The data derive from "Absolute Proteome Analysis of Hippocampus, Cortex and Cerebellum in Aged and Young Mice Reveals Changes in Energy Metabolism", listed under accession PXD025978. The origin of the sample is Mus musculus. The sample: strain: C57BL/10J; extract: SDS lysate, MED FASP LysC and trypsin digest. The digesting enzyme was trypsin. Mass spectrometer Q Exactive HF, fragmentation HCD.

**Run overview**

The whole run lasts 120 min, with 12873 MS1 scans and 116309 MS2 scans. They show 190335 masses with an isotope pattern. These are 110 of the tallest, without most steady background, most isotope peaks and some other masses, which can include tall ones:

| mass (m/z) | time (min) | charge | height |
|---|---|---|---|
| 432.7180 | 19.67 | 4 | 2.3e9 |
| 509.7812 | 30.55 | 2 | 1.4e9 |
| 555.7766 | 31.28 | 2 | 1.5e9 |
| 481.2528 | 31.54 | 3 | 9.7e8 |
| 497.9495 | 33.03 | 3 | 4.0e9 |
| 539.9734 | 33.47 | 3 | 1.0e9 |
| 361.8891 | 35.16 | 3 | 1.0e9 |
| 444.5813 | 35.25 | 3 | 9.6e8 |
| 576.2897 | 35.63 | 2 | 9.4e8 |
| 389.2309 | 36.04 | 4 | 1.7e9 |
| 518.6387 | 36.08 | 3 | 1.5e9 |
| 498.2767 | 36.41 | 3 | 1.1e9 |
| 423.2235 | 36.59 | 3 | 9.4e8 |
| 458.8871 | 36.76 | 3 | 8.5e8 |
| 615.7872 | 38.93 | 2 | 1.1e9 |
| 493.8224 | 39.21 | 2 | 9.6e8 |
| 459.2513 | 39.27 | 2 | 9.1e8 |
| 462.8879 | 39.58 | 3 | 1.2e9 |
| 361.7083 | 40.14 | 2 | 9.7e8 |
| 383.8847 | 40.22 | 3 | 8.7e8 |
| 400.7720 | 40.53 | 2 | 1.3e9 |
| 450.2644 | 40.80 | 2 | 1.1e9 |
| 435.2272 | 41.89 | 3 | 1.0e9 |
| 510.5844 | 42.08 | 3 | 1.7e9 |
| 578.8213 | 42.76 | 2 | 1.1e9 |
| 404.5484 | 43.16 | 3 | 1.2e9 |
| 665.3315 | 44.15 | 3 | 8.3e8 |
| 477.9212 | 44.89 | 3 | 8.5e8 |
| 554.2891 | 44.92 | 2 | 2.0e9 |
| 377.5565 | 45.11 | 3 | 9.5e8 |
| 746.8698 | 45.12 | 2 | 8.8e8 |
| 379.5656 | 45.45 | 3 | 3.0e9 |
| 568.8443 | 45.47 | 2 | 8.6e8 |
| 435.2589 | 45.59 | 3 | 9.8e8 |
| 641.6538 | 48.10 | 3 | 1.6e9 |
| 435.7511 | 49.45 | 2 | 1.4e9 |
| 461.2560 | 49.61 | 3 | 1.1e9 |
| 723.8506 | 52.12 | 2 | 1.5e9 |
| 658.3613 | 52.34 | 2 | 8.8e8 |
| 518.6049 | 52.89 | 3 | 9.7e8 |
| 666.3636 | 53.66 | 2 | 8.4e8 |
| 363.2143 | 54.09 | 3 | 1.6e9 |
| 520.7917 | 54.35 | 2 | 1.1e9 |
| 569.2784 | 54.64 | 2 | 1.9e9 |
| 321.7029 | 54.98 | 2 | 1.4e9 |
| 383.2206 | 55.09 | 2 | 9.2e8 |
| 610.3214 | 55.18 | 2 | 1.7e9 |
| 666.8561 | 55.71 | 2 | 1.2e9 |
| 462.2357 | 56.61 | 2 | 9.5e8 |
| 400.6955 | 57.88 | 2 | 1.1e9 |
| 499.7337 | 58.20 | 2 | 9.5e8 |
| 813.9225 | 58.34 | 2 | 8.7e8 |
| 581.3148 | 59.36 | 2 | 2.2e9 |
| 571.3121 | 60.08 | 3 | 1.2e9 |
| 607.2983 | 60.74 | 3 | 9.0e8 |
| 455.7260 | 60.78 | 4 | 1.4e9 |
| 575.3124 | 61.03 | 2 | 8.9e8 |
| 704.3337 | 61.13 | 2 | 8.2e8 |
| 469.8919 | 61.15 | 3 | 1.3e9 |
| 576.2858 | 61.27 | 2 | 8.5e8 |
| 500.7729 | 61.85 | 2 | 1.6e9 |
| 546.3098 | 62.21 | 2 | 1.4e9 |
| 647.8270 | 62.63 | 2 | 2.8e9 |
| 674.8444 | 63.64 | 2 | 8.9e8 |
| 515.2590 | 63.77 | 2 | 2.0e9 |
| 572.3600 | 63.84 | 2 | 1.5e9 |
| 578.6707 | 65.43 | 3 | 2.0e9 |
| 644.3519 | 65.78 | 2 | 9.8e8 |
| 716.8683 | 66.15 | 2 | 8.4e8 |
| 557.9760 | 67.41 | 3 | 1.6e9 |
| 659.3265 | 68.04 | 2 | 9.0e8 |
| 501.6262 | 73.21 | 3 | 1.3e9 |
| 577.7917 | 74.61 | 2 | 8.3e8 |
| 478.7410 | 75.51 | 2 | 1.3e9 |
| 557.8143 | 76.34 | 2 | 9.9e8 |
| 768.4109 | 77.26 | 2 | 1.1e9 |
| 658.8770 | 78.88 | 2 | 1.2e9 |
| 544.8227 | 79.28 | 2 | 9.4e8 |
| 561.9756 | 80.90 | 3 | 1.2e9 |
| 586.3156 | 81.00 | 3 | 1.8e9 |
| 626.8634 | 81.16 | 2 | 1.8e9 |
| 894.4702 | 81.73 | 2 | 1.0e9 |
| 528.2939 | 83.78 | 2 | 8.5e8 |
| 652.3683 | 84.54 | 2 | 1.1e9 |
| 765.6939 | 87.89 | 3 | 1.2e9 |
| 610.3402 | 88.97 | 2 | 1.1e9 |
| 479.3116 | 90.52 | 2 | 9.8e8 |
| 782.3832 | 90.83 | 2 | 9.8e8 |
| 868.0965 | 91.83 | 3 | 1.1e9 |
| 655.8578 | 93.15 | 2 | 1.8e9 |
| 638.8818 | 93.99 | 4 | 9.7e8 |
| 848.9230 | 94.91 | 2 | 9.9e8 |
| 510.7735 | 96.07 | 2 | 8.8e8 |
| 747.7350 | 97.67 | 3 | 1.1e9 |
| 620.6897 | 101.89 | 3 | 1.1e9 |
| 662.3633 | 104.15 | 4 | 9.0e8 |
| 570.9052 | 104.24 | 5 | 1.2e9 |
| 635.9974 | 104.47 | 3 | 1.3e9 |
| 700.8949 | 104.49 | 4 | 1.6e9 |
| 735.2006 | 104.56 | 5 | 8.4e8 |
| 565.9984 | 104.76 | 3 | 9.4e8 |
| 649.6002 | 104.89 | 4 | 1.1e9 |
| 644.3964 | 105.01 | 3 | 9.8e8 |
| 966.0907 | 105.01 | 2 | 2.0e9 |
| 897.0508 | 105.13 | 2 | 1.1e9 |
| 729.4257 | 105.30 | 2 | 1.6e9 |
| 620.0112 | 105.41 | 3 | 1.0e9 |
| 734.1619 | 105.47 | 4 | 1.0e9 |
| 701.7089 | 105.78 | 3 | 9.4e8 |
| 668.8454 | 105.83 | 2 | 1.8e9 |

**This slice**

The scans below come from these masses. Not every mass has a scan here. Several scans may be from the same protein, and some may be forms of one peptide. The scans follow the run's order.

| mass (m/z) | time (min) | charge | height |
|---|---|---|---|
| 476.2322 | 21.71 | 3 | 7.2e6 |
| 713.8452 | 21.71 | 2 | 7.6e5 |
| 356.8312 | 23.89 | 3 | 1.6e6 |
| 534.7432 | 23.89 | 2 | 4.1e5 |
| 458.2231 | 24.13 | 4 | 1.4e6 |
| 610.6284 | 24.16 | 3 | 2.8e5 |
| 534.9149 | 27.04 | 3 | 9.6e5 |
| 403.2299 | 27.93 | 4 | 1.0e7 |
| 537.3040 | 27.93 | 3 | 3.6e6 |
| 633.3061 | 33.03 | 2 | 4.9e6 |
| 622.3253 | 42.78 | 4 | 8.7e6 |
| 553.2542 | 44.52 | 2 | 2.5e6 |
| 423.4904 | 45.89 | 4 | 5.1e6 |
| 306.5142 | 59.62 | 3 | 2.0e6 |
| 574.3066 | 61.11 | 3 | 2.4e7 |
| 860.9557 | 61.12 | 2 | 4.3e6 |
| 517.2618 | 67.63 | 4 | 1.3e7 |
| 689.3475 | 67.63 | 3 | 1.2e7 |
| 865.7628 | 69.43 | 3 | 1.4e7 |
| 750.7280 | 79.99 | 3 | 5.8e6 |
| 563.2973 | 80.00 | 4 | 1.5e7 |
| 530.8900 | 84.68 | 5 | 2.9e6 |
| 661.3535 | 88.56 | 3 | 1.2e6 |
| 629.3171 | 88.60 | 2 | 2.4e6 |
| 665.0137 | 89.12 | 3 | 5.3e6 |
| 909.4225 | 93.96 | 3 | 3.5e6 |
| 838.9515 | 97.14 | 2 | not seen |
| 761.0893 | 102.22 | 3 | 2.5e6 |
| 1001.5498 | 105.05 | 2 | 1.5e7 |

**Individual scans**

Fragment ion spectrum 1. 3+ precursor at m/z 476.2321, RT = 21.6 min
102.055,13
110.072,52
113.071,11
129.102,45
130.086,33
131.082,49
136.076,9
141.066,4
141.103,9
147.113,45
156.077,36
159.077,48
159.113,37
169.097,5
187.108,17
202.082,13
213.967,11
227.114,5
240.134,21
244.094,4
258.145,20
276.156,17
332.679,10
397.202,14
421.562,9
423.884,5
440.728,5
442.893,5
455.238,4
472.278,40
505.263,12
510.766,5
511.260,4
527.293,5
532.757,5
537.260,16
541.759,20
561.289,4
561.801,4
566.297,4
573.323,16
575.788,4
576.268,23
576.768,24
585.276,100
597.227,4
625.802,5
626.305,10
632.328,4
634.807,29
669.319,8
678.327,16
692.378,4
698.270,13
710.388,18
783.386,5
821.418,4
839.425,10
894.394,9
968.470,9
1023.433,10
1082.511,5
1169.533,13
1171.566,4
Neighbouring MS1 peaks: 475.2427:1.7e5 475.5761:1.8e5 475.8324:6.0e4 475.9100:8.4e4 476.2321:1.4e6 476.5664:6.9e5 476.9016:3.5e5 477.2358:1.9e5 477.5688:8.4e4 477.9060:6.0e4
Assignment: ASVSNEEHTPVEK [confident, 99%]
Source protein: Chimaerin (Chn2, Q3V2R3)
Peak assignments: 585.28 -> y10 2+; 110.07 -> imm(H); 131.08 -> a2; 159.08 -> b2; 147.11 -> y1; 129.10 -> y1-H2O; 472.28 -> y4; 159.11 -> int. SV-CO; 130.09 -> y1-NH3; 634.81 -> y11 2+; 576.77 -> y10-NH3 2+; 576.27 -> b11 2+; 240.13 -> b3-H2O; 258.15 -> b3; 541.76 -> y9 2+; 710.39 -> y6; 276.16 -> y2; 187.11 -> int. SV; 678.33 -> y12 2+; 573.32 -> y5; 102.06 -> imm(E); 202.08 -> int. SN; 839.43 -> y7; 968.47 -> y8; 669.32 -> y12-H2O 2+; 532.76 -> y9-H2O 2+; 625.80 -> y11-H2O 2+; 169.10 -> int. SV-H2O; 1082.51 -> y9; 692.38 -> y6-H2O; 244.09 -> int. NE; 821.42 -> y7-H2O; 141.07 -> b2-H2O

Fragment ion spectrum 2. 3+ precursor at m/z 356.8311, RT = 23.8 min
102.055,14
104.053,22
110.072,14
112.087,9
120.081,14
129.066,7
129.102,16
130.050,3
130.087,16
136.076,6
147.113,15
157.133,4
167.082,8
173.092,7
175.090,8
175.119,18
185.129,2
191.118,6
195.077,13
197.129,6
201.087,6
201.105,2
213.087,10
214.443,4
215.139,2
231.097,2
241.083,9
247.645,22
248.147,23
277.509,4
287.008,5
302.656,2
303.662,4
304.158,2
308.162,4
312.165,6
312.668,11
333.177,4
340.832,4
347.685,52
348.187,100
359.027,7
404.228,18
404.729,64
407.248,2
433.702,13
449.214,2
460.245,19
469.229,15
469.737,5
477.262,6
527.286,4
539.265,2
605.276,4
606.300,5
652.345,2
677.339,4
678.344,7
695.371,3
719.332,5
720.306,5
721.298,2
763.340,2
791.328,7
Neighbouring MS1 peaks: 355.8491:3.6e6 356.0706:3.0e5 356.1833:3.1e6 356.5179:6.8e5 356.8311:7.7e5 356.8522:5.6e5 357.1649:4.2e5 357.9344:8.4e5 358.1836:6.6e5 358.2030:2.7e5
Assignment: MAFDRDGEK [confident, 99%]
Source protein: Chimaerin (Chn2, Q3V2R3) (or a close relative)
Peak assignments: 104.05 -> imm(M); 129.10 -> y1-H2O; 130.09 -> y1-NH3; 147.11 -> y1; 120.08 -> imm(F); 102.06 -> imm(E); 433.70 -> y7 2+; 112.09 -> imm(R-NH3); 175.09 -> a2; 719.33 -> y6; 333.18 -> y3; 302.66 -> y5 2+

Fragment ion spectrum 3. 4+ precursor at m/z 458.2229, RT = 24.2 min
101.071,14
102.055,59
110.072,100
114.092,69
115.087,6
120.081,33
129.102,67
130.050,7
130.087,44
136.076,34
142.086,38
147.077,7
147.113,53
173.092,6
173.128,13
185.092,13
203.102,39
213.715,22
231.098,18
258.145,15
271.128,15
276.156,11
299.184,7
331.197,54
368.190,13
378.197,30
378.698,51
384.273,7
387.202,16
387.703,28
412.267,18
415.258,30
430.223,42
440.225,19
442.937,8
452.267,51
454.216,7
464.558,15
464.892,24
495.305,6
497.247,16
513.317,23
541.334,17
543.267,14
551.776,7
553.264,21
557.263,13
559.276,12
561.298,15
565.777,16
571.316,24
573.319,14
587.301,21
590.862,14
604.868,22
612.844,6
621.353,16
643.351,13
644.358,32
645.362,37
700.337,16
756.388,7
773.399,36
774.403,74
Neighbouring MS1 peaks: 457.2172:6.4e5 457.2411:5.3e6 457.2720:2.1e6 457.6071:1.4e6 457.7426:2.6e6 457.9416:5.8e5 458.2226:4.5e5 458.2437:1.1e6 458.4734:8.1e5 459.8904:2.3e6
Assignment: RAALTHNDNHFNYEK [confident, 99%]
Source protein: Chimaerin (Chn2, Q3V2R3)
Peak assignments: 110.07 -> imm(H); 129.10 -> y1-H2O; 102.06 -> imm(E); 147.11 -> y1; 130.09 -> y1-NH3; 136.08 -> imm(Y); 120.08 -> imm(F); 464.89 -> b12 3+ isotope; 513.32 -> b5; 553.26 -> y4; 440.23 -> b8 2+; 412.27 -> b4; 565.78 -> b10 2+; 497.25 -> b9 2+; 700.34 -> y5; 464.56 -> b12 3+; 258.15 -> y2-H2O; 557.26 -> b10-NH3 2+; 276.16 -> y2; 299.18 -> b3; 384.27 -> a4; 495.31 -> b5-H2O

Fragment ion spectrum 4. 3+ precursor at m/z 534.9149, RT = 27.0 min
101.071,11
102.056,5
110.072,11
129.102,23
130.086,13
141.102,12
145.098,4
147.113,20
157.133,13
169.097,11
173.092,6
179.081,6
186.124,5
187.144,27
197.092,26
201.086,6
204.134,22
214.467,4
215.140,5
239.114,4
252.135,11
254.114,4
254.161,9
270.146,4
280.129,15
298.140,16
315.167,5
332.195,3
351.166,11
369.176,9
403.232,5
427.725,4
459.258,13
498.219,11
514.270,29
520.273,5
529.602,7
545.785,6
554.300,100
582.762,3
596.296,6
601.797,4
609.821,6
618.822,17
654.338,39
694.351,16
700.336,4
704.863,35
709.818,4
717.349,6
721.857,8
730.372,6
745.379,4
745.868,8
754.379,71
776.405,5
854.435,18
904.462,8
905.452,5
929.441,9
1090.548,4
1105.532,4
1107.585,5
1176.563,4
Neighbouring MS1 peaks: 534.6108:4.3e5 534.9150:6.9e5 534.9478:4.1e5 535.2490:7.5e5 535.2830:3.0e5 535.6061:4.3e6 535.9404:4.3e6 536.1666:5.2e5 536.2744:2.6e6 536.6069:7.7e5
Assignment: ALTHNDNHFNYEK [tentative, 55%]; or something else [tentative, 45%]
Source protein: Chimaerin (Chn2, Q3V2R3), if the peptide is right
Peak assignments: 129.10 -> y1-H2O; 147.11 -> y1; 130.09 -> y1-NH3; 157.13 -> a2; 110.07 -> imm(H); 102.06 -> imm(E); 700.34 -> y5; 709.82 -> y11 2+; 582.76 -> b10 2+

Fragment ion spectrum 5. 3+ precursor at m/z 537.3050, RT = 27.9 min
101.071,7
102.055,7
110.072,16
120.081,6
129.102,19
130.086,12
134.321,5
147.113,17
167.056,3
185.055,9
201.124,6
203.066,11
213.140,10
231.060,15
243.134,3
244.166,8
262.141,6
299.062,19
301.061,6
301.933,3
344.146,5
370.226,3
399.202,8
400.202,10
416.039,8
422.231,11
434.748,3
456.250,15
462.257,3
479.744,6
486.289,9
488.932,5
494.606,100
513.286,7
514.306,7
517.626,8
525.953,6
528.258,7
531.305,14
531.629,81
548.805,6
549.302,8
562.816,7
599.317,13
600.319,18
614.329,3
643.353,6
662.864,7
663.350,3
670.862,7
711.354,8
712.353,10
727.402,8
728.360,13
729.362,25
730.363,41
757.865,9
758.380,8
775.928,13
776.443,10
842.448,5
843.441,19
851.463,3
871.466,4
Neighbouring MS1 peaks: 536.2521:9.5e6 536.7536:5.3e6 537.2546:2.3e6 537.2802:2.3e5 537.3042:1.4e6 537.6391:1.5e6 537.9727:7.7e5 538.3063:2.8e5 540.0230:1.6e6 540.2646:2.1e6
Assignment: RIICPREVENRPK [confident, 99%]
Source protein: Chimaerin (Chn2, Q3V2R3)
Peak assignments: 531.63 -> parent-NH3 3+; 129.10 -> y1-H2O; 147.11 -> y1; 531.31 -> parent-H2O 3+; 130.09 -> y1-NH3; 486.29 -> b4; 727.40 -> y12 2+; 244.17 -> y2; 102.06 -> imm(E); 514.31 -> y4; 562.82 -> y9 2+; 670.86 -> y11 2+; 643.35 -> y5; 548.81 -> b9 2+; 871.47 -> y7; 370.23 -> b6 2+; 851.46 -> b7-NH3; 434.75 -> b7 2+; 614.33 -> y10 2+
Likely interfering peptide: DDIESLHDK (2+, m/z 536.25): 231.06 -> b2; 262.14 -> y2; 344.15 -> b3; 399.20 -> y3; 599.32 -> y5; 728.36 -> y6

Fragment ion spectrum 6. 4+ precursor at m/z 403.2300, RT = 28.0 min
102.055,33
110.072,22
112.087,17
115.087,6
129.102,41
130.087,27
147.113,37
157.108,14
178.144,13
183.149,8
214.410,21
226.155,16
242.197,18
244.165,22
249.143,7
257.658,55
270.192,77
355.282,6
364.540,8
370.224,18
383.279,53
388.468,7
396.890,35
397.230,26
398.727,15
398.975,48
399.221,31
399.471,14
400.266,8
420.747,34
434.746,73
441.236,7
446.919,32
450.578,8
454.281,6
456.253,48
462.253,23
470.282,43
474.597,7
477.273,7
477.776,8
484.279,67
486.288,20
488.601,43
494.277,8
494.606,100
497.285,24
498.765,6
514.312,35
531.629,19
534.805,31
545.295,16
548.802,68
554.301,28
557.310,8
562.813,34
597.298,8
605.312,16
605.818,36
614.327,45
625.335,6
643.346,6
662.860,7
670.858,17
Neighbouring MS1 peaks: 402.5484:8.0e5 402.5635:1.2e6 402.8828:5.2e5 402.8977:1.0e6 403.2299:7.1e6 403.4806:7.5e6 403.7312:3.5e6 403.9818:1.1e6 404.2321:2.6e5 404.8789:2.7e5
Same neutral mass as scan 5, at another charge and at about the same time. The peaks in common include that scan's b9 2+, y1, y2, y4, y5, y9 2+, y10 2+ and y11 2+.
Assignment: RIICPREVENRPK [confident, 99%]
Source protein: Chimaerin (Chn2, Q3V2R3)
Peak assignments: 270.19 -> b2; 434.75 -> b7 2+; 548.80 -> b9 2+; 484.28 -> b8 2+; 257.66 -> y4 2+; 383.28 -> b3; 398.98 -> parent-NH3 4+; 456.25 -> b11 3+; 614.33 -> y10 2+; 488.60 -> b12 3+; 129.10 -> y1-H2O; 147.11 -> y1; 605.82 -> b10 2+; 514.31 -> y4; 562.81 -> y9 2+; 102.06 -> imm(E); 554.30 -> y9-NH3 2+; 130.09 -> y1-NH3; 497.29 -> y4-NH3; 244.17 -> y2; 486.29 -> b4; 242.20 -> a2; 370.22 -> b6 2+; 670.86 -> y11 2+; 112.09 -> imm(R-NH3); 605.31 -> y10-H2O 2+; 226.16 -> y2-H2O; 398.73 -> parent-H2O 4+; 597.30 -> b10-NH3 2+; 400.27 -> y3; 249.14 -> y4-NH3 2+; 643.35 -> y5; 355.28 -> a3; 625.34 -> y5-H2O

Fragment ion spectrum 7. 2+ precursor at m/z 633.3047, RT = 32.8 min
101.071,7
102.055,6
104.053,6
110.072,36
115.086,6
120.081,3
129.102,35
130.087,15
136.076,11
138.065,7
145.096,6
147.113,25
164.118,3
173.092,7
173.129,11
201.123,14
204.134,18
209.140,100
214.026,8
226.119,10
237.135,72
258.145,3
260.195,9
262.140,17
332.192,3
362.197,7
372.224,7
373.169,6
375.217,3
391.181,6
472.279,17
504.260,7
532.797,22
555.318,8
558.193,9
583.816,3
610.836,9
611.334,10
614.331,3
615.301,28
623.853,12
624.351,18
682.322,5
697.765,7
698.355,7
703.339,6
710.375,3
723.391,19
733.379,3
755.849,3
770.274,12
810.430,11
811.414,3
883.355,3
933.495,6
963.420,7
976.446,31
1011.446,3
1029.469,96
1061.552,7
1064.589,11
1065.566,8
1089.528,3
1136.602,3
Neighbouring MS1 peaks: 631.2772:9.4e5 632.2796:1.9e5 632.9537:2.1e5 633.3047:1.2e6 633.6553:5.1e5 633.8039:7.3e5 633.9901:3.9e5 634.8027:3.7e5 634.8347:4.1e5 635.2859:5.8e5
Assignment: HVPNDCQPDLK [confident, 99%]
Source protein: Chimaerin (Chn2, Q3V2R3)
Peak assignments: 209.14 -> a2; 1029.47 -> y9; 237.14 -> b2; 110.07 -> imm(H); 129.10 -> y1-H2O; 147.11 -> y1; 472.28 -> y4; 130.09 -> y1-NH3; 226.12 -> int. QP; 260.20 -> y2; 101.07 -> imm(Q); 703.34 -> y6; 375.22 -> y3; 1011.45 -> y9-H2O

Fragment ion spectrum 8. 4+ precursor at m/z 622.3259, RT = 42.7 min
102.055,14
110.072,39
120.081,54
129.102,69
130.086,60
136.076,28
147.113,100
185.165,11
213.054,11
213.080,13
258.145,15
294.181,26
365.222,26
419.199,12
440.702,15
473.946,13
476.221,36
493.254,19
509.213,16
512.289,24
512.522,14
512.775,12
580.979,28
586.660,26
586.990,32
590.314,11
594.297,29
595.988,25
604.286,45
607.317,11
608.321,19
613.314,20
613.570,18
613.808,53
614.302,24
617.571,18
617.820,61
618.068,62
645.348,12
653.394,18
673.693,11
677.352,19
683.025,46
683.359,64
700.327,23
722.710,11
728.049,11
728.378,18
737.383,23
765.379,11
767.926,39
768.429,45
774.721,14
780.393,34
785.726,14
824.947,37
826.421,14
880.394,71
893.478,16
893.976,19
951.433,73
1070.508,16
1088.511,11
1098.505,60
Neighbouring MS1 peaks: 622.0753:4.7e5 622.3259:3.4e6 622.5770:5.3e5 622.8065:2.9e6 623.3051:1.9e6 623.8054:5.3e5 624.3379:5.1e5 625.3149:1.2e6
Assignment: ISSLVRRAALTHNDNHFNYEK selected as M+1 [fairly confident, 90%]
Source protein: Chimaerin (Chn2, Q3V2R3)
Peak assignments: 147.11 -> y1; 951.43 -> y7; 129.10 -> y1-H2O; 683.36 -> b18 3+ isotope; 618.07 -> parent-NH3 4+ isotope; 617.82 -> parent-NH3 4+; 130.09 -> y1-NH3; 120.08 -> imm(F); 683.03 -> b18 3+; 768.43 -> b14 2+ isotope; 767.93 -> b14 2+; 110.07 -> imm(H); 824.95 -> b15 2+; 476.22 -> y7 2+; 780.39 -> b20 3+; 136.08 -> imm(Y); 595.99 -> b16 3+; 512.29 -> b14 3+; 737.38 -> b19 3+; 700.33 -> y5; 893.98 -> b16 2+ isotope; 653.39 -> b12 2+; 617.57 -> parent-H2O 4+; 893.48 -> b16 2+; 258.15 -> y2-H2O; 102.06 -> imm(E); 473.95 -> b13 3+; 419.20 -> y6 2+

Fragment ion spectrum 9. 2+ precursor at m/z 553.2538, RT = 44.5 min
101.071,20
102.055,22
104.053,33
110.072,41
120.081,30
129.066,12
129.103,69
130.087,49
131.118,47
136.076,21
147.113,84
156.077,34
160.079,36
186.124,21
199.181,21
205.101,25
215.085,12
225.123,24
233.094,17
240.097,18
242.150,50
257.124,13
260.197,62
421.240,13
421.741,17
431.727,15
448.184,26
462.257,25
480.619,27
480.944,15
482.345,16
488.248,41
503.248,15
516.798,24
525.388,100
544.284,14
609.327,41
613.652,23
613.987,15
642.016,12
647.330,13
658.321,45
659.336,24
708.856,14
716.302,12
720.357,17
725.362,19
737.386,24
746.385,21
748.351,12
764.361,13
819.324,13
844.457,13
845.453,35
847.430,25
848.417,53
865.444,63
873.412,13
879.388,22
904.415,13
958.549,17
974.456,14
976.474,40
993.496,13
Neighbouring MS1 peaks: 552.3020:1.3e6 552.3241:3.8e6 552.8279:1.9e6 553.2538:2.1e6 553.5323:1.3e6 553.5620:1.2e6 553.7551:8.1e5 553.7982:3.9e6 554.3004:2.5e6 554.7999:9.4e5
Assignment: MTTNPIYEH [leaning, 75%]; or something else [doubtful, 25%]
Source protein: Chimaerin (Chn2, Q3V2R3), if the peptide is right
Peak assignments: 658.32 -> b6; 110.07 -> imm(H); 156.08 -> y1; 104.05 -> imm(M); 448.18 -> b4; 205.10 -> a2; 102.06 -> imm(E); 136.08 -> imm(Y); 233.09 -> b2; 974.46 -> y8; 873.41 -> y7; 215.09 -> b2-H2O

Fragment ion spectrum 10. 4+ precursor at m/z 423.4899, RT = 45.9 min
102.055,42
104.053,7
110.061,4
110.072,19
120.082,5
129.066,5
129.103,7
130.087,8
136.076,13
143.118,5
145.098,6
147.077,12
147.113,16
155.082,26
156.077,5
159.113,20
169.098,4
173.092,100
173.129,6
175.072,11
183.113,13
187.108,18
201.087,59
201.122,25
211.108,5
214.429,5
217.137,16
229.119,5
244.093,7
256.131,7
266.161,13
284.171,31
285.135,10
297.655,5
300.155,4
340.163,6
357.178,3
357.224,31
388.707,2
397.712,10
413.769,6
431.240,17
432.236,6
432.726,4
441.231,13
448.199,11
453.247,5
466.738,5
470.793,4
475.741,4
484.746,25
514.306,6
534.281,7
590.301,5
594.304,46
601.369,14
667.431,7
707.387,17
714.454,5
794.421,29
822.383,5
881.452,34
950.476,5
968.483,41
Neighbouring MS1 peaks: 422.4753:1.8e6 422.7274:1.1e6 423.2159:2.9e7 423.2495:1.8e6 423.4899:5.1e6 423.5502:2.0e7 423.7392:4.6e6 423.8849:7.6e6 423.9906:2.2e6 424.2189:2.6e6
Assignment: TTHLPNSNLPATRLR [fairly confident, 90%]
Source protein: A-type voltage-gated potassium channel KCND3 (Kcnd3, Q9Z0V1)
Peak assignments: 357.22 -> y6 2+; 110.07 -> imm(H); 514.31 -> y9 2+; 413.77 -> y7 2+; 340.16 -> b3; 453.25 -> b4; 470.79 -> y8 2+

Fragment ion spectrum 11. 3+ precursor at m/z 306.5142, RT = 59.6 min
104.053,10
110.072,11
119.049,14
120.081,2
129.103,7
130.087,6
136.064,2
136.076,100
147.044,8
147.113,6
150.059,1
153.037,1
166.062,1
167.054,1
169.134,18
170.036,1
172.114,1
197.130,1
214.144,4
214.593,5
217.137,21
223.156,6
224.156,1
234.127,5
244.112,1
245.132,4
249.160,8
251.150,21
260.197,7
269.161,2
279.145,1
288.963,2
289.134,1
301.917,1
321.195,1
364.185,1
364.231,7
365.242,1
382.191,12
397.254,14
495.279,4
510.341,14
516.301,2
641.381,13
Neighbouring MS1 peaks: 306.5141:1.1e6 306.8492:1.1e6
Assignment: YLMIHLK [confident, 99%]
Source protein: Chimaerin (Chn2, Q3V2R3)
Peak assignments: 136.08 -> imm(Y); 217.14 -> int. LM-CO; 251.15 -> int. IH; 510.34 -> y4; 397.25 -> y3; 641.38 -> y5; 382.19 -> int. MIH; 110.07 -> imm(H); 104.05 -> imm(M); 249.16 -> a2; 129.10 -> y1-H2O; 260.20 -> y2; 223.16 -> int. IH-CO; 130.09 -> y1-NH3; 147.11 -> y1; 245.13 -> int. LM; 321.20 -> y5 2+

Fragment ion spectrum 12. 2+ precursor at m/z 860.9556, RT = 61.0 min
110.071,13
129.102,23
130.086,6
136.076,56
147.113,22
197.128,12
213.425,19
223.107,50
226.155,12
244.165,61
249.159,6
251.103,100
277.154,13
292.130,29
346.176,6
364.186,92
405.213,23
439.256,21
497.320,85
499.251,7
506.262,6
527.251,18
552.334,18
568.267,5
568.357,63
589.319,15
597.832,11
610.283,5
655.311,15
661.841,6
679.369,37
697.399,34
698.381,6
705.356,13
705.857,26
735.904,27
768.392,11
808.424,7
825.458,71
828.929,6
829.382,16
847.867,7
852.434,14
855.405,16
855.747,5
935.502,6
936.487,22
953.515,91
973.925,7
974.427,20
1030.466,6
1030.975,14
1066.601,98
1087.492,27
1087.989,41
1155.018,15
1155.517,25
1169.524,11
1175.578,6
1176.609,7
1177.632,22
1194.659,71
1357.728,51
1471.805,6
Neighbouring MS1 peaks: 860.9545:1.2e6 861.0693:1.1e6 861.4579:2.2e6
Assignment: SYLYQLQQEAPRPK [confident, 99%]
Source protein: Chimaerin (Chn2, Q3V2R3)
Peak assignments: 251.10 -> b2; 1066.60 -> y9; 364.19 -> b3; 953.52 -> y8; 497.32 -> y4; 825.46 -> y7; 1194.66 -> y10; 568.36 -> y5; 244.17 -> y2; 136.08 -> imm(Y); 1357.73 -> y11; 223.11 -> a2; 679.37 -> y11 2+; 697.40 -> y6; 292.13 -> int. YQ; 735.90 -> y12 2+; 405.21 -> int. LYQ; 129.10 -> y1-H2O; 936.49 -> y8-NH3; 147.11 -> y1; 1177.63 -> y10-NH3; 527.25 -> b4; 655.31 -> b5; 589.32 -> y10-NH3 2+; 852.43 -> parent-NH3 2+; 277.15 -> int. YL; 226.16 -> y2-H2O; 768.39 -> b6; 597.83 -> y10 2+; 499.25 -> a4; 808.42 -> y7-NH3; 935.50 -> y8-H2O; 130.09 -> y1-NH3; 346.18 -> b3-H2O; 249.16 -> int. YL-CO

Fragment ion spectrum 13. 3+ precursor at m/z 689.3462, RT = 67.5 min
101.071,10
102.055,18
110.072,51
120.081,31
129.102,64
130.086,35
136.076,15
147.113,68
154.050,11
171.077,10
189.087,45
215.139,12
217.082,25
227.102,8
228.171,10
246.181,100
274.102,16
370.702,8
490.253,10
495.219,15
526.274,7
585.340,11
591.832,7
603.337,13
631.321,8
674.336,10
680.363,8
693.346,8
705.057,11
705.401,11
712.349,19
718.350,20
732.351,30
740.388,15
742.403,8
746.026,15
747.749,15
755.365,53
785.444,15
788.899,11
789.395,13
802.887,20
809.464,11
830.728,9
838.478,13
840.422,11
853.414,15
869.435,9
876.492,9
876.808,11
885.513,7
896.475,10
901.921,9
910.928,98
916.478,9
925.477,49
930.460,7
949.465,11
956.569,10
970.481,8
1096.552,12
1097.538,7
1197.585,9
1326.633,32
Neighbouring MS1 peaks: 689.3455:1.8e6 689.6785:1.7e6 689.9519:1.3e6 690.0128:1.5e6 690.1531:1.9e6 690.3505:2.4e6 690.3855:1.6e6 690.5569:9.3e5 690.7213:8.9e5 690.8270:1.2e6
Assignment: SEGLYRVSGFTEHIEDVK [confident, 99%]
Source protein: Chimaerin (Chn2, Q3V2R3)
Peak assignments: 246.18 -> y2; 910.93 -> b16 2+; 147.11 -> y1; 129.10 -> y1-H2O; 110.07 -> imm(H); 925.48 -> y16 2+; 189.09 -> a2; 130.09 -> y1-NH3; 1326.63 -> b12; 120.08 -> imm(F); 732.35 -> b13 2+; 217.08 -> b2; 102.06 -> imm(E); 274.10 -> b3; 853.41 -> b15 2+; 740.39 -> y6; 495.22 -> int. HIED; 136.08 -> imm(Y); 789.40 -> b14 2+ isotope; 603.34 -> y5; 1096.55 -> b10; 788.90 -> b14 2+; 840.42 -> y14 2+; 949.47 -> b9; 228.17 -> y2-H2O; 490.25 -> y4; 916.48 -> y16-H2O 2+; 901.92 -> b16-H2O 2+; 869.44 -> y7; 1197.59 -> b11; 970.48 -> y8; 370.70 -> y6 2+

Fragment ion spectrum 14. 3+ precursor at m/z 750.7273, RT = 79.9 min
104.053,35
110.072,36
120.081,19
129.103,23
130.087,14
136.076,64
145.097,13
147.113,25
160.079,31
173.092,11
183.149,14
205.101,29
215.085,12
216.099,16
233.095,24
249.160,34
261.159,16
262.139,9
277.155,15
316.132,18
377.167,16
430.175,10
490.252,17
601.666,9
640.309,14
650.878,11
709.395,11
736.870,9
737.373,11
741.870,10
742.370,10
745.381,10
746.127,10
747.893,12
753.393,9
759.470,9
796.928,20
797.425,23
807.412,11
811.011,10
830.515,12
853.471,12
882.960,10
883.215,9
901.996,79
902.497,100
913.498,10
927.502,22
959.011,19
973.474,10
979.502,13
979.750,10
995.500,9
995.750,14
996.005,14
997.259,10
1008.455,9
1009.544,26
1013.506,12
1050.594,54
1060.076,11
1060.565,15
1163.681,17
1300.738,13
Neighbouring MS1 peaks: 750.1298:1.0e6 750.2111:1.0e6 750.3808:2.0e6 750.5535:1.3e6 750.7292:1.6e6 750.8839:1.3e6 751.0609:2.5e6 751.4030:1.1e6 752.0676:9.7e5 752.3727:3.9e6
Assignment: MTTNPIYEHIGYATLLREK [confident, 99%]
Source protein: Chimaerin (Chn2, Q3V2R3)
Peak assignments: 902.50 -> y15 2+ isotope; 902.00 -> y15 2+; 136.08 -> imm(Y); 1050.59 -> y9; 110.07 -> imm(H); 104.05 -> imm(M); 249.16 -> int. IY-CO; 205.10 -> a2; 1009.54 -> y17 2+; 147.11 -> y1; 233.10 -> b2; 129.10 -> y1-H2O; 797.43 -> y13 2+ isotope; 796.93 -> y13 2+; 959.01 -> y16 2+; 316.13 -> b3-H2O; 1163.68 -> y10; 216.10 -> int. TN; 277.16 -> int. IY; 130.09 -> y1-NH3; 640.31 -> b6-H2O; 979.50 -> b17-NH3 2+; 145.10 -> int. AT-CO; 1300.74 -> y11; 215.09 -> b2-H2O; 853.47 -> y14 2+; 830.52 -> y7; 650.88 -> y11 2+; 173.09 -> int. AT; 1060.08 -> y18 2+; 430.18 -> b4-H2O; 753.39 -> int. PIYEHI; 759.47 -> y6

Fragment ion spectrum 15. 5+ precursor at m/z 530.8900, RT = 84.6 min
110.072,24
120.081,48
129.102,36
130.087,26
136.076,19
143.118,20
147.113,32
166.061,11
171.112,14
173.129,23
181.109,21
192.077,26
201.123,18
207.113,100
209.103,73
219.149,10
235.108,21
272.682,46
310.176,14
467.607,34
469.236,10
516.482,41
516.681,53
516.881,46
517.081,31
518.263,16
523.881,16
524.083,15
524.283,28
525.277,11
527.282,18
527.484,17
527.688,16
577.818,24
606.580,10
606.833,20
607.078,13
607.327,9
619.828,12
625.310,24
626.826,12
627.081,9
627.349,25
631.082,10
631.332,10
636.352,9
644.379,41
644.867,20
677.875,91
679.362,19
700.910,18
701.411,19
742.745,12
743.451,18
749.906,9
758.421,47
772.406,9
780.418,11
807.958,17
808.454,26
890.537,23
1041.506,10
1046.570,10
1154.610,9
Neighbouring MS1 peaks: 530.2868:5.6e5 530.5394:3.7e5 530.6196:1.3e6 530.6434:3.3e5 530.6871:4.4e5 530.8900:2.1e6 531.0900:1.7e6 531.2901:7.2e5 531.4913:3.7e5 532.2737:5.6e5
Assignment: AHNTQRPMVVDICIREIEARGLK selected as M+1 [fairly confident, 90%]
Source protein: Chimaerin (Chn2, Q3V2R3)
Peak assignments: 209.10 -> b2; 516.68 -> y22 5+ isotope; 758.42 -> y13 2+; 272.68 -> y5 2+; 516.88 -> y22 5+ 2nd isotope; 516.48 -> y22 5+; 129.10 -> y1-H2O; 467.61 -> y12 3+; 147.11 -> y1; 517.08 -> y22 5+ 3rd isotope; 808.45 -> y14 2+ isotope; 130.09 -> y1-NH3; 110.07 -> imm(H); 625.31 -> b11 2+; 181.11 -> a2; 701.41 -> y12 2+ isotope; 700.91 -> y12 2+; 527.28 -> parent-NH3 5+; 527.48 -> parent-NH3 5+ isotope; 807.96 -> y14 2+; 518.26 -> b9 2+; 527.69 -> parent-NH3 5+ 2nd isotope; 742.75 -> y19 3+; 749.91 -> y13-NH3 2+

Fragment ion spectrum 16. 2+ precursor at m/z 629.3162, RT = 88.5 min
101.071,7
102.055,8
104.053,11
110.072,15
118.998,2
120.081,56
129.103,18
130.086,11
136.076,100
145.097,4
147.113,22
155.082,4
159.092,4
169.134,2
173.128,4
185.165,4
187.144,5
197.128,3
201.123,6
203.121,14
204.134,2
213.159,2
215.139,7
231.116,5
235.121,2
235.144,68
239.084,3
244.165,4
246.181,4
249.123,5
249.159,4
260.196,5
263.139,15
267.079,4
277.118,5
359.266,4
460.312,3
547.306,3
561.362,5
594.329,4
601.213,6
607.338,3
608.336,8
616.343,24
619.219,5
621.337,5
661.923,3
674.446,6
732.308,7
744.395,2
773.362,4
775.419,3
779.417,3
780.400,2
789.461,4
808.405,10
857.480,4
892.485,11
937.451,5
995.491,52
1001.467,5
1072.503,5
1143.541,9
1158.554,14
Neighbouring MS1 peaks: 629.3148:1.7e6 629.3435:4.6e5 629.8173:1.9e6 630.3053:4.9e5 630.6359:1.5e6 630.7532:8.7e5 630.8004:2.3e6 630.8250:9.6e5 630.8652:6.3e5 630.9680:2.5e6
Assignment: VYCCDLTTLVK [confident, 99%]
Source protein: Chimaerin (Chn2, Q3V2R3)
Peak assignments: 136.08 -> imm(Y); 235.14 -> a2; 995.49 -> y9; 147.11 -> y1; 129.10 -> y1-H2O; 263.14 -> b2; 1158.55 -> y10; 892.49 -> y8; 130.09 -> y1-NH3; 215.14 -> int. LT; 674.45 -> y6; 561.36 -> y5; 187.14 -> int. LT-CO; 246.18 -> y2; 267.08 -> int. YC; 185.17 -> int. LV-CO; 359.27 -> y3; 239.08 -> int. YC-CO; 197.13 -> int. LT-H2O; 460.31 -> y4; 213.16 -> int. LV

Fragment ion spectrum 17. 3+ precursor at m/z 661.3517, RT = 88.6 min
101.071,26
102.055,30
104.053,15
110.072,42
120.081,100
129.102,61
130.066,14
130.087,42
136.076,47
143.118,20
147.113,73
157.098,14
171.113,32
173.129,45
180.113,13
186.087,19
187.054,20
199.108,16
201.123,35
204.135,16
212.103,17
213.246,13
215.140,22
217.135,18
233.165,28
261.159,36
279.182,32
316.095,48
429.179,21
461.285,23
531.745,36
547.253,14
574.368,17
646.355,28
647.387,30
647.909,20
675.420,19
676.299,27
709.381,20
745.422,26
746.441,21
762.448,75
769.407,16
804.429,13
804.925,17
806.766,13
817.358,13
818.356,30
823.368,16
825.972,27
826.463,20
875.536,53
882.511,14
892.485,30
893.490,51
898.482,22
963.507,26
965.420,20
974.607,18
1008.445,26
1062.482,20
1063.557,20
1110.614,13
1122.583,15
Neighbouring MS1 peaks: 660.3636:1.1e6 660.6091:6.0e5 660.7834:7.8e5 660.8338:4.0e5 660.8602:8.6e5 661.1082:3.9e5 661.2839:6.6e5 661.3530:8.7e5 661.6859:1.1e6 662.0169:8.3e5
Assignment: PTNAYEFGQVLSTISARK [confident, 99%]
Source protein: Sperm-associated antigen 1 (Spag1, Q80ZX8)
Peak assignments: 120.08 -> imm(F); 762.45 -> y7; 147.11 -> y1; 129.10 -> y1-H2O; 875.54 -> y8; 136.08 -> imm(Y); 130.09 -> y1-NH3; 171.11 -> a2; 892.49 -> y16 2+; 102.06 -> imm(E); 676.30 -> b6; 1008.45 -> b9; 745.42 -> y7-NH3; 101.07 -> imm(Q); 461.29 -> y4; 675.42 -> y6; 974.61 -> y9; 574.37 -> y5; 199.11 -> b2; 823.37 -> b7; 547.25 -> b5

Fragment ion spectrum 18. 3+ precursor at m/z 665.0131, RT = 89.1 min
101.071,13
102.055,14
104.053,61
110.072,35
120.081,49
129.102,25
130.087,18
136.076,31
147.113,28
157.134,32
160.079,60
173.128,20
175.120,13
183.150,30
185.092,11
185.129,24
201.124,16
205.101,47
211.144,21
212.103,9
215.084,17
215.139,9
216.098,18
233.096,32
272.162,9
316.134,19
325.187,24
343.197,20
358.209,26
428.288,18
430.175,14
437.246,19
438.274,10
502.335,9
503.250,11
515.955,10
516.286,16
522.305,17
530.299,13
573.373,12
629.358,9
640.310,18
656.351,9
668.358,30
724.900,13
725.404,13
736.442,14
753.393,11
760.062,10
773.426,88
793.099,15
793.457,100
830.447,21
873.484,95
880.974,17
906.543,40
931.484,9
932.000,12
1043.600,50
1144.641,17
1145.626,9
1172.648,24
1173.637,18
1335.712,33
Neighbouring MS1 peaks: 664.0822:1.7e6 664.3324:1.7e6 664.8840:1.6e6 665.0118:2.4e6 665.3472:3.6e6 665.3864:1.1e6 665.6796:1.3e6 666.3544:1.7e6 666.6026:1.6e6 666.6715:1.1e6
Compared with scan 14, the neutral mass is about 257.14 Da lighter. Recurring here: scan 14's b2. Moved by the same mass: that scan's y6 to 502.34 (y4 here), y7 to 573.37 (y5 here), y9 to 793.46 (y7 here), y10 to 906.54 (y8 here), y11 to 1043.60 (y9 here).
Assignment: MTTNPIYEHIGYATLLR [confident, 99%]
Source protein: Chimaerin (Chn2, Q3V2R3)
Peak assignments: 793.46 -> y7; 773.43 -> y13 2+; 104.05 -> imm(M); 1043.60 -> y9; 205.10 -> a2; 906.54 -> y8; 110.07 -> imm(H); 1335.71 -> y11; 233.10 -> b2; 136.08 -> imm(Y); 183.15 -> int. PI-CO; 668.36 -> y11 2+; 1172.65 -> y10; 325.19 -> int. NPI; 211.14 -> int. PI; 830.45 -> y14 2+; 316.13 -> b3-H2O; 640.31 -> b6-H2O; 216.10 -> int. TN; 880.97 -> y15 2+; 522.31 -> y9 2+; 215.08 -> b2-H2O; 430.18 -> b4-H2O; 102.06 -> imm(E); 736.44 -> y6; 175.12 -> y1; 725.40 -> y12 2+ isotope; 724.90 -> y12 2+; 573.37 -> y5; 753.39 -> int. PIYEHI; 503.25 -> int. PIYE; 502.34 -> y4; 215.14 -> int. TL; 212.10 -> int. NP

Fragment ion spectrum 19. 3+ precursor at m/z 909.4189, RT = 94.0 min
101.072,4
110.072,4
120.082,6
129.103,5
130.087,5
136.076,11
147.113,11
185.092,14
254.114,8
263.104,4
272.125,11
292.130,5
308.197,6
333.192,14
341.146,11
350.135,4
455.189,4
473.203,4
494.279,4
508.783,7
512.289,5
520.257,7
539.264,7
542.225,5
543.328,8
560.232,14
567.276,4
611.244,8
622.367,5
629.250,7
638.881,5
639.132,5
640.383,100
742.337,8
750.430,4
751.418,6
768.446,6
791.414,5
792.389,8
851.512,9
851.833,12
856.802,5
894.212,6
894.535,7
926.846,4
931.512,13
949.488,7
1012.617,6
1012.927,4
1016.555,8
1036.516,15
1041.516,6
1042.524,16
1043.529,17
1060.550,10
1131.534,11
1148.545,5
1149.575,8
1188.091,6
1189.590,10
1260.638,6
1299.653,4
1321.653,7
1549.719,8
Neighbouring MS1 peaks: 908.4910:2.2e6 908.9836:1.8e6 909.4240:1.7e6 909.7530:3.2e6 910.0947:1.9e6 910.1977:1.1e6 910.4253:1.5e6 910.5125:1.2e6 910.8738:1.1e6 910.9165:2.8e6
Assignment: [+42.0106]-AASSNSSLSGSSVSSDAEEYQPPIWK [confident, 99%]
Source protein: Chimaerin (Chn2, Q3V2R3)
Peak assignments: 640.38 -> y5; 1043.53 -> y8-NH3; 185.09 -> b2; 333.19 -> y2; 560.23 -> b6; 931.51 -> y7; 136.08 -> imm(Y); 341.15 -> b4-H2O; 272.13 -> b3; 147.11 -> y1; 1189.59 -> y9; 1060.55 -> y8; 742.34 -> b8-H2O; 543.33 -> y4; 254.11 -> b3-H2O; 1549.72 -> y13; 629.25 -> b7-H2O; 768.45 -> y6; 751.42 -> y6-NH3; 308.20 -> int. PPI; 1260.64 -> y10; 129.10 -> y1-H2O; 542.23 -> b6-H2O; 130.09 -> y1-NH3; 292.13 -> int. YQ; 455.19 -> b5-H2O; 101.07 -> imm(Q); 473.20 -> b5; 494.28 -> int. PPIW

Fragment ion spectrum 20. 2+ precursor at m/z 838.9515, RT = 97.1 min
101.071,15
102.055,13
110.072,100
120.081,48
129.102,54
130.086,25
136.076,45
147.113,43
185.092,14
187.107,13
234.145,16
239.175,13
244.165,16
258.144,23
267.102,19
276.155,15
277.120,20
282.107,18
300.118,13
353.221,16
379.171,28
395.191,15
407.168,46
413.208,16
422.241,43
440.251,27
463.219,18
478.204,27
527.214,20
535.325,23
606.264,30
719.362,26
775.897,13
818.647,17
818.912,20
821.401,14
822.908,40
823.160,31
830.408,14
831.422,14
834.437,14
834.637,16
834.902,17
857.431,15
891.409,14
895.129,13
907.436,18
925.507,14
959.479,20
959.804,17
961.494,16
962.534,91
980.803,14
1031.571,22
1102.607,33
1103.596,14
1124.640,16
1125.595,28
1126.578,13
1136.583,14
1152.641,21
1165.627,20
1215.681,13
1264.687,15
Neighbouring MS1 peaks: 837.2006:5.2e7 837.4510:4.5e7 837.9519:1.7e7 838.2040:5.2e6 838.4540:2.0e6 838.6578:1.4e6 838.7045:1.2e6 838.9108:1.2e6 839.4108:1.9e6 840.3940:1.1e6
Assignment: DPSLVYEHLLYLSK [fairly confident, 90%]
Source protein: Sperm-associated antigen 1 (Spag1, Q80ZX8)
Peak assignments: 110.07 -> imm(H); 129.10 -> y1-H2O; 136.08 -> imm(Y); 147.11 -> y1; 130.09 -> y1-NH3; 1165.63 -> y9; 282.11 -> b3-H2O; 413.21 -> b4; 234.15 -> y2; 1264.69 -> y10; 395.19 -> b4-H2O; 185.09 -> a2; 300.12 -> b3; 102.06 -> imm(E)

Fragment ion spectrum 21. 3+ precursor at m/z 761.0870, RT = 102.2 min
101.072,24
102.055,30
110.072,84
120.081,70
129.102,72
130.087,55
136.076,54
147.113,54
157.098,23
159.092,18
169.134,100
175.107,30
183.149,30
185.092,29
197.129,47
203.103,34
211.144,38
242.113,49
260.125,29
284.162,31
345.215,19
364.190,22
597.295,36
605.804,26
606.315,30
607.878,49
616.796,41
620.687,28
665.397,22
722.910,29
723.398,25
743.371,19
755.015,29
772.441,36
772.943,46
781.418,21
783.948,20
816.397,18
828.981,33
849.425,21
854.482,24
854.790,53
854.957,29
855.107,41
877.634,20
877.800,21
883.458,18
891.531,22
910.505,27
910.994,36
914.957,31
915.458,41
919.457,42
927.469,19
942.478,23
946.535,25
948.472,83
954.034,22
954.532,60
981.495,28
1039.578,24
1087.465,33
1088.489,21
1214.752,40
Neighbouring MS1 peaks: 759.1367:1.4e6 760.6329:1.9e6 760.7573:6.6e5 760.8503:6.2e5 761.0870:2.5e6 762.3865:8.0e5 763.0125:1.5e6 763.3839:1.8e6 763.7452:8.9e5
Assignment: TTGLSYLVDDPLLSVRTSTIK selected as M+2 [fairly confident, 90%]
Source protein: A-type voltage-gated potassium channel KCND3 (Kcnd3, Q9Z0V1)
Peak assignments: 129.10 -> y1-H2O; 954.53 -> y17 2+ isotope; 130.09 -> y1-NH3; 147.11 -> y1; 136.08 -> imm(Y); 607.88 -> y11 2+; 242.11 -> b3-H2O; 772.94 -> y14 2+ isotope; 1214.75 -> y11; 772.44 -> y14 2+; 203.10 -> b2; 828.98 -> y15 2+; 175.11 -> a2; 260.13 -> b3; 722.91 -> y13 2+; 185.09 -> b2-H2O; 910.51 -> y16 2+; 891.53 -> y8; 665.40 -> y12 2+; 364.19 -> int. LSY; 954.03 -> y17 2+

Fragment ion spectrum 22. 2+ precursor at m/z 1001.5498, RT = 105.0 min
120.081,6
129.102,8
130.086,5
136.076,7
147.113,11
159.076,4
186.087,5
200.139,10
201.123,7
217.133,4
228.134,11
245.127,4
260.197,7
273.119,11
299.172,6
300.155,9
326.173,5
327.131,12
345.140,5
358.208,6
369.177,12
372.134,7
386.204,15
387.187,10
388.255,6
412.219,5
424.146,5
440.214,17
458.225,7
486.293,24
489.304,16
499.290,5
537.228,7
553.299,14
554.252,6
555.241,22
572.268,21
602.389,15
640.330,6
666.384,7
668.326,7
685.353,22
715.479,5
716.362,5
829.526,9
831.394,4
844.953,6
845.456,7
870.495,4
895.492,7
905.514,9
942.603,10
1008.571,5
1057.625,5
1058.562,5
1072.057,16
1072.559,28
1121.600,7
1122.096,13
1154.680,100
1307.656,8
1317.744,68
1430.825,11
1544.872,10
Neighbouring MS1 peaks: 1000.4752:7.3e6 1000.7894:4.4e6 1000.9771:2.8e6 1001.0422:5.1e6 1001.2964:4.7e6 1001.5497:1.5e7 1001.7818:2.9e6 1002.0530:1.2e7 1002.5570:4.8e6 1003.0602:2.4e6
Assignment: ADISANIYPDINIITGALK [confident, 99%]
Source protein: Chimaerin (Chn2, Q3V2R3)
Peak assignments: 1154.68 -> y11; 1317.74 -> y12; 685.35 -> b7; 555.24 -> b6-NH3; 572.27 -> b6; 440.21 -> b5-H2O; 489.30 -> y5; 386.20 -> int. ISAN; 602.39 -> y6; 553.30 -> int. PDINI; 369.18 -> b4-H2O; 1430.83 -> y13; 273.12 -> int. SAN; 147.11 -> y1; 228.13 -> int. NI; 942.60 -> y9; 1544.87 -> y14; 200.14 -> int. NI-CO; 387.19 -> b4; 300.16 -> b3; 829.53 -> y8; 129.10 -> y1-H2O; 260.20 -> y2; 668.33 -> b7-NH3; 201.12 -> int. IS; 458.23 -> b5; 666.38 -> int. PDINII; 136.08 -> imm(Y); 388.26 -> y4; 554.25 -> b6-H2O; 299.17 -> int. ANI; 186.09 -> int. AN; 130.09 -> y1-NH3; 326.17 -> int. PDI; 1057.63 -> y10; 715.48 -> y7; 159.08 -> a2; 831.39 -> b8-NH3

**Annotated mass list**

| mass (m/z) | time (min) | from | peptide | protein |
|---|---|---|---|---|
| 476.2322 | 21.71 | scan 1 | ASVSNEEHTPVEK | Chn2 |
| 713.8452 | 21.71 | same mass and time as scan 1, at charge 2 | ASVSNEEHTPVEK | Chn2 |
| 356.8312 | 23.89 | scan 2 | MAFDRDGEK | Chn2 (or a close relative) |
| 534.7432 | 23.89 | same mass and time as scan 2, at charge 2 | MAFDRDGEK | Chn2 (or a close relative) |
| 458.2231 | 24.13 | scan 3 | RAALTHNDNHFNYEK | Chn2 |
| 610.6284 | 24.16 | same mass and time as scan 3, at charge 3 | RAALTHNDNHFNYEK | Chn2 |
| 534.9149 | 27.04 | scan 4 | ALTHNDNHFNYEK (uncertain) | Chn2, if the peptide is right |
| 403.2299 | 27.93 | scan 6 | RIICPREVENRPK | Chn2 |
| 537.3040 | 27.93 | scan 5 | RIICPREVENRPK | Chn2 |
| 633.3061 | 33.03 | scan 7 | HVPNDCQPDLK | Chn2 |
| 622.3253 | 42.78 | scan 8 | ISSLVRRAALTHNDNHFNYEK selected as M+1 | Chn2 |
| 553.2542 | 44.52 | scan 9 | MTTNPIYEH (uncertain) | Chn2, if the peptide is right |
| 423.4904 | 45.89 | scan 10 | TTHLPNSNLPATRLR | Kcnd3 |
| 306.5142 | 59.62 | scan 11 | YLMIHLK | Chn2 |
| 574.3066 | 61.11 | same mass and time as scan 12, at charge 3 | SYLYQLQQEAPRPK | Chn2 |
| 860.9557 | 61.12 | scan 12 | SYLYQLQQEAPRPK | Chn2 |
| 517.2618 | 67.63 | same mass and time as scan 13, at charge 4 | SEGLYRVSGFTEHIEDVK | Chn2 |
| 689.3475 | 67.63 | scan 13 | SEGLYRVSGFTEHIEDVK | Chn2 |
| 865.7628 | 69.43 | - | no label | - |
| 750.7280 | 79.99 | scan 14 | MTTNPIYEHIGYATLLREK | Chn2 |
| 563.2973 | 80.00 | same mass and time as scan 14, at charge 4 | MTTNPIYEHIGYATLLREK | Chn2 |
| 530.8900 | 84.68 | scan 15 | AHNTQRPMVVDICIREIEARGLK selected as M+1 | Chn2 |
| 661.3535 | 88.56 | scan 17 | PTNAYEFGQVLSTISARK | Spag1 |
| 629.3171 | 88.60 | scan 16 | VYCCDLTTLVK | Chn2 |
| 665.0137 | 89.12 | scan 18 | MTTNPIYEHIGYATLLR | Chn2 |
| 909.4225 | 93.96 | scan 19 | [+42.0106]-AASSNSSLSGSSVSSDAEEYQPPIWK | Chn2 |
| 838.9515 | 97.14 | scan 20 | DPSLVYEHLLYLSK | Spag1 |
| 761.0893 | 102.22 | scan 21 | TTGLSYLVDDPLLSVRTSTIK selected as M+2 | Kcnd3 |
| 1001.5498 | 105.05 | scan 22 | ADISANIYPDINIITGALK | Chn2 |

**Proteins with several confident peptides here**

- Scans 1, 2, 3, 5, 6, 7, 8, 11, 12, 13, 14, 15, 16, 18, 19 and 22: 15 peptides of Chimaerin (Chn2, Q3V2R3). These scans cover residues 2-54, 147-165, 180-213, 259-269, 274-353 and 405-411 of its 468 residues. 1 of the peptides could also come from a close relative. Scans 4 and 9 may belong here too.
- Scans 10 and 21: 2 peptides of A-type voltage-gated potassium channel KCND3 (Kcnd3, Q9Z0V1). These scans cover residues 486-506 and 554-568 of its 655 residues.
- Scans 17 and 20: 2 peptides of Sperm-associated antigen 1 (Spag1, Q80ZX8). These scans cover residues 778-795 and 840-853 of its 901 residues.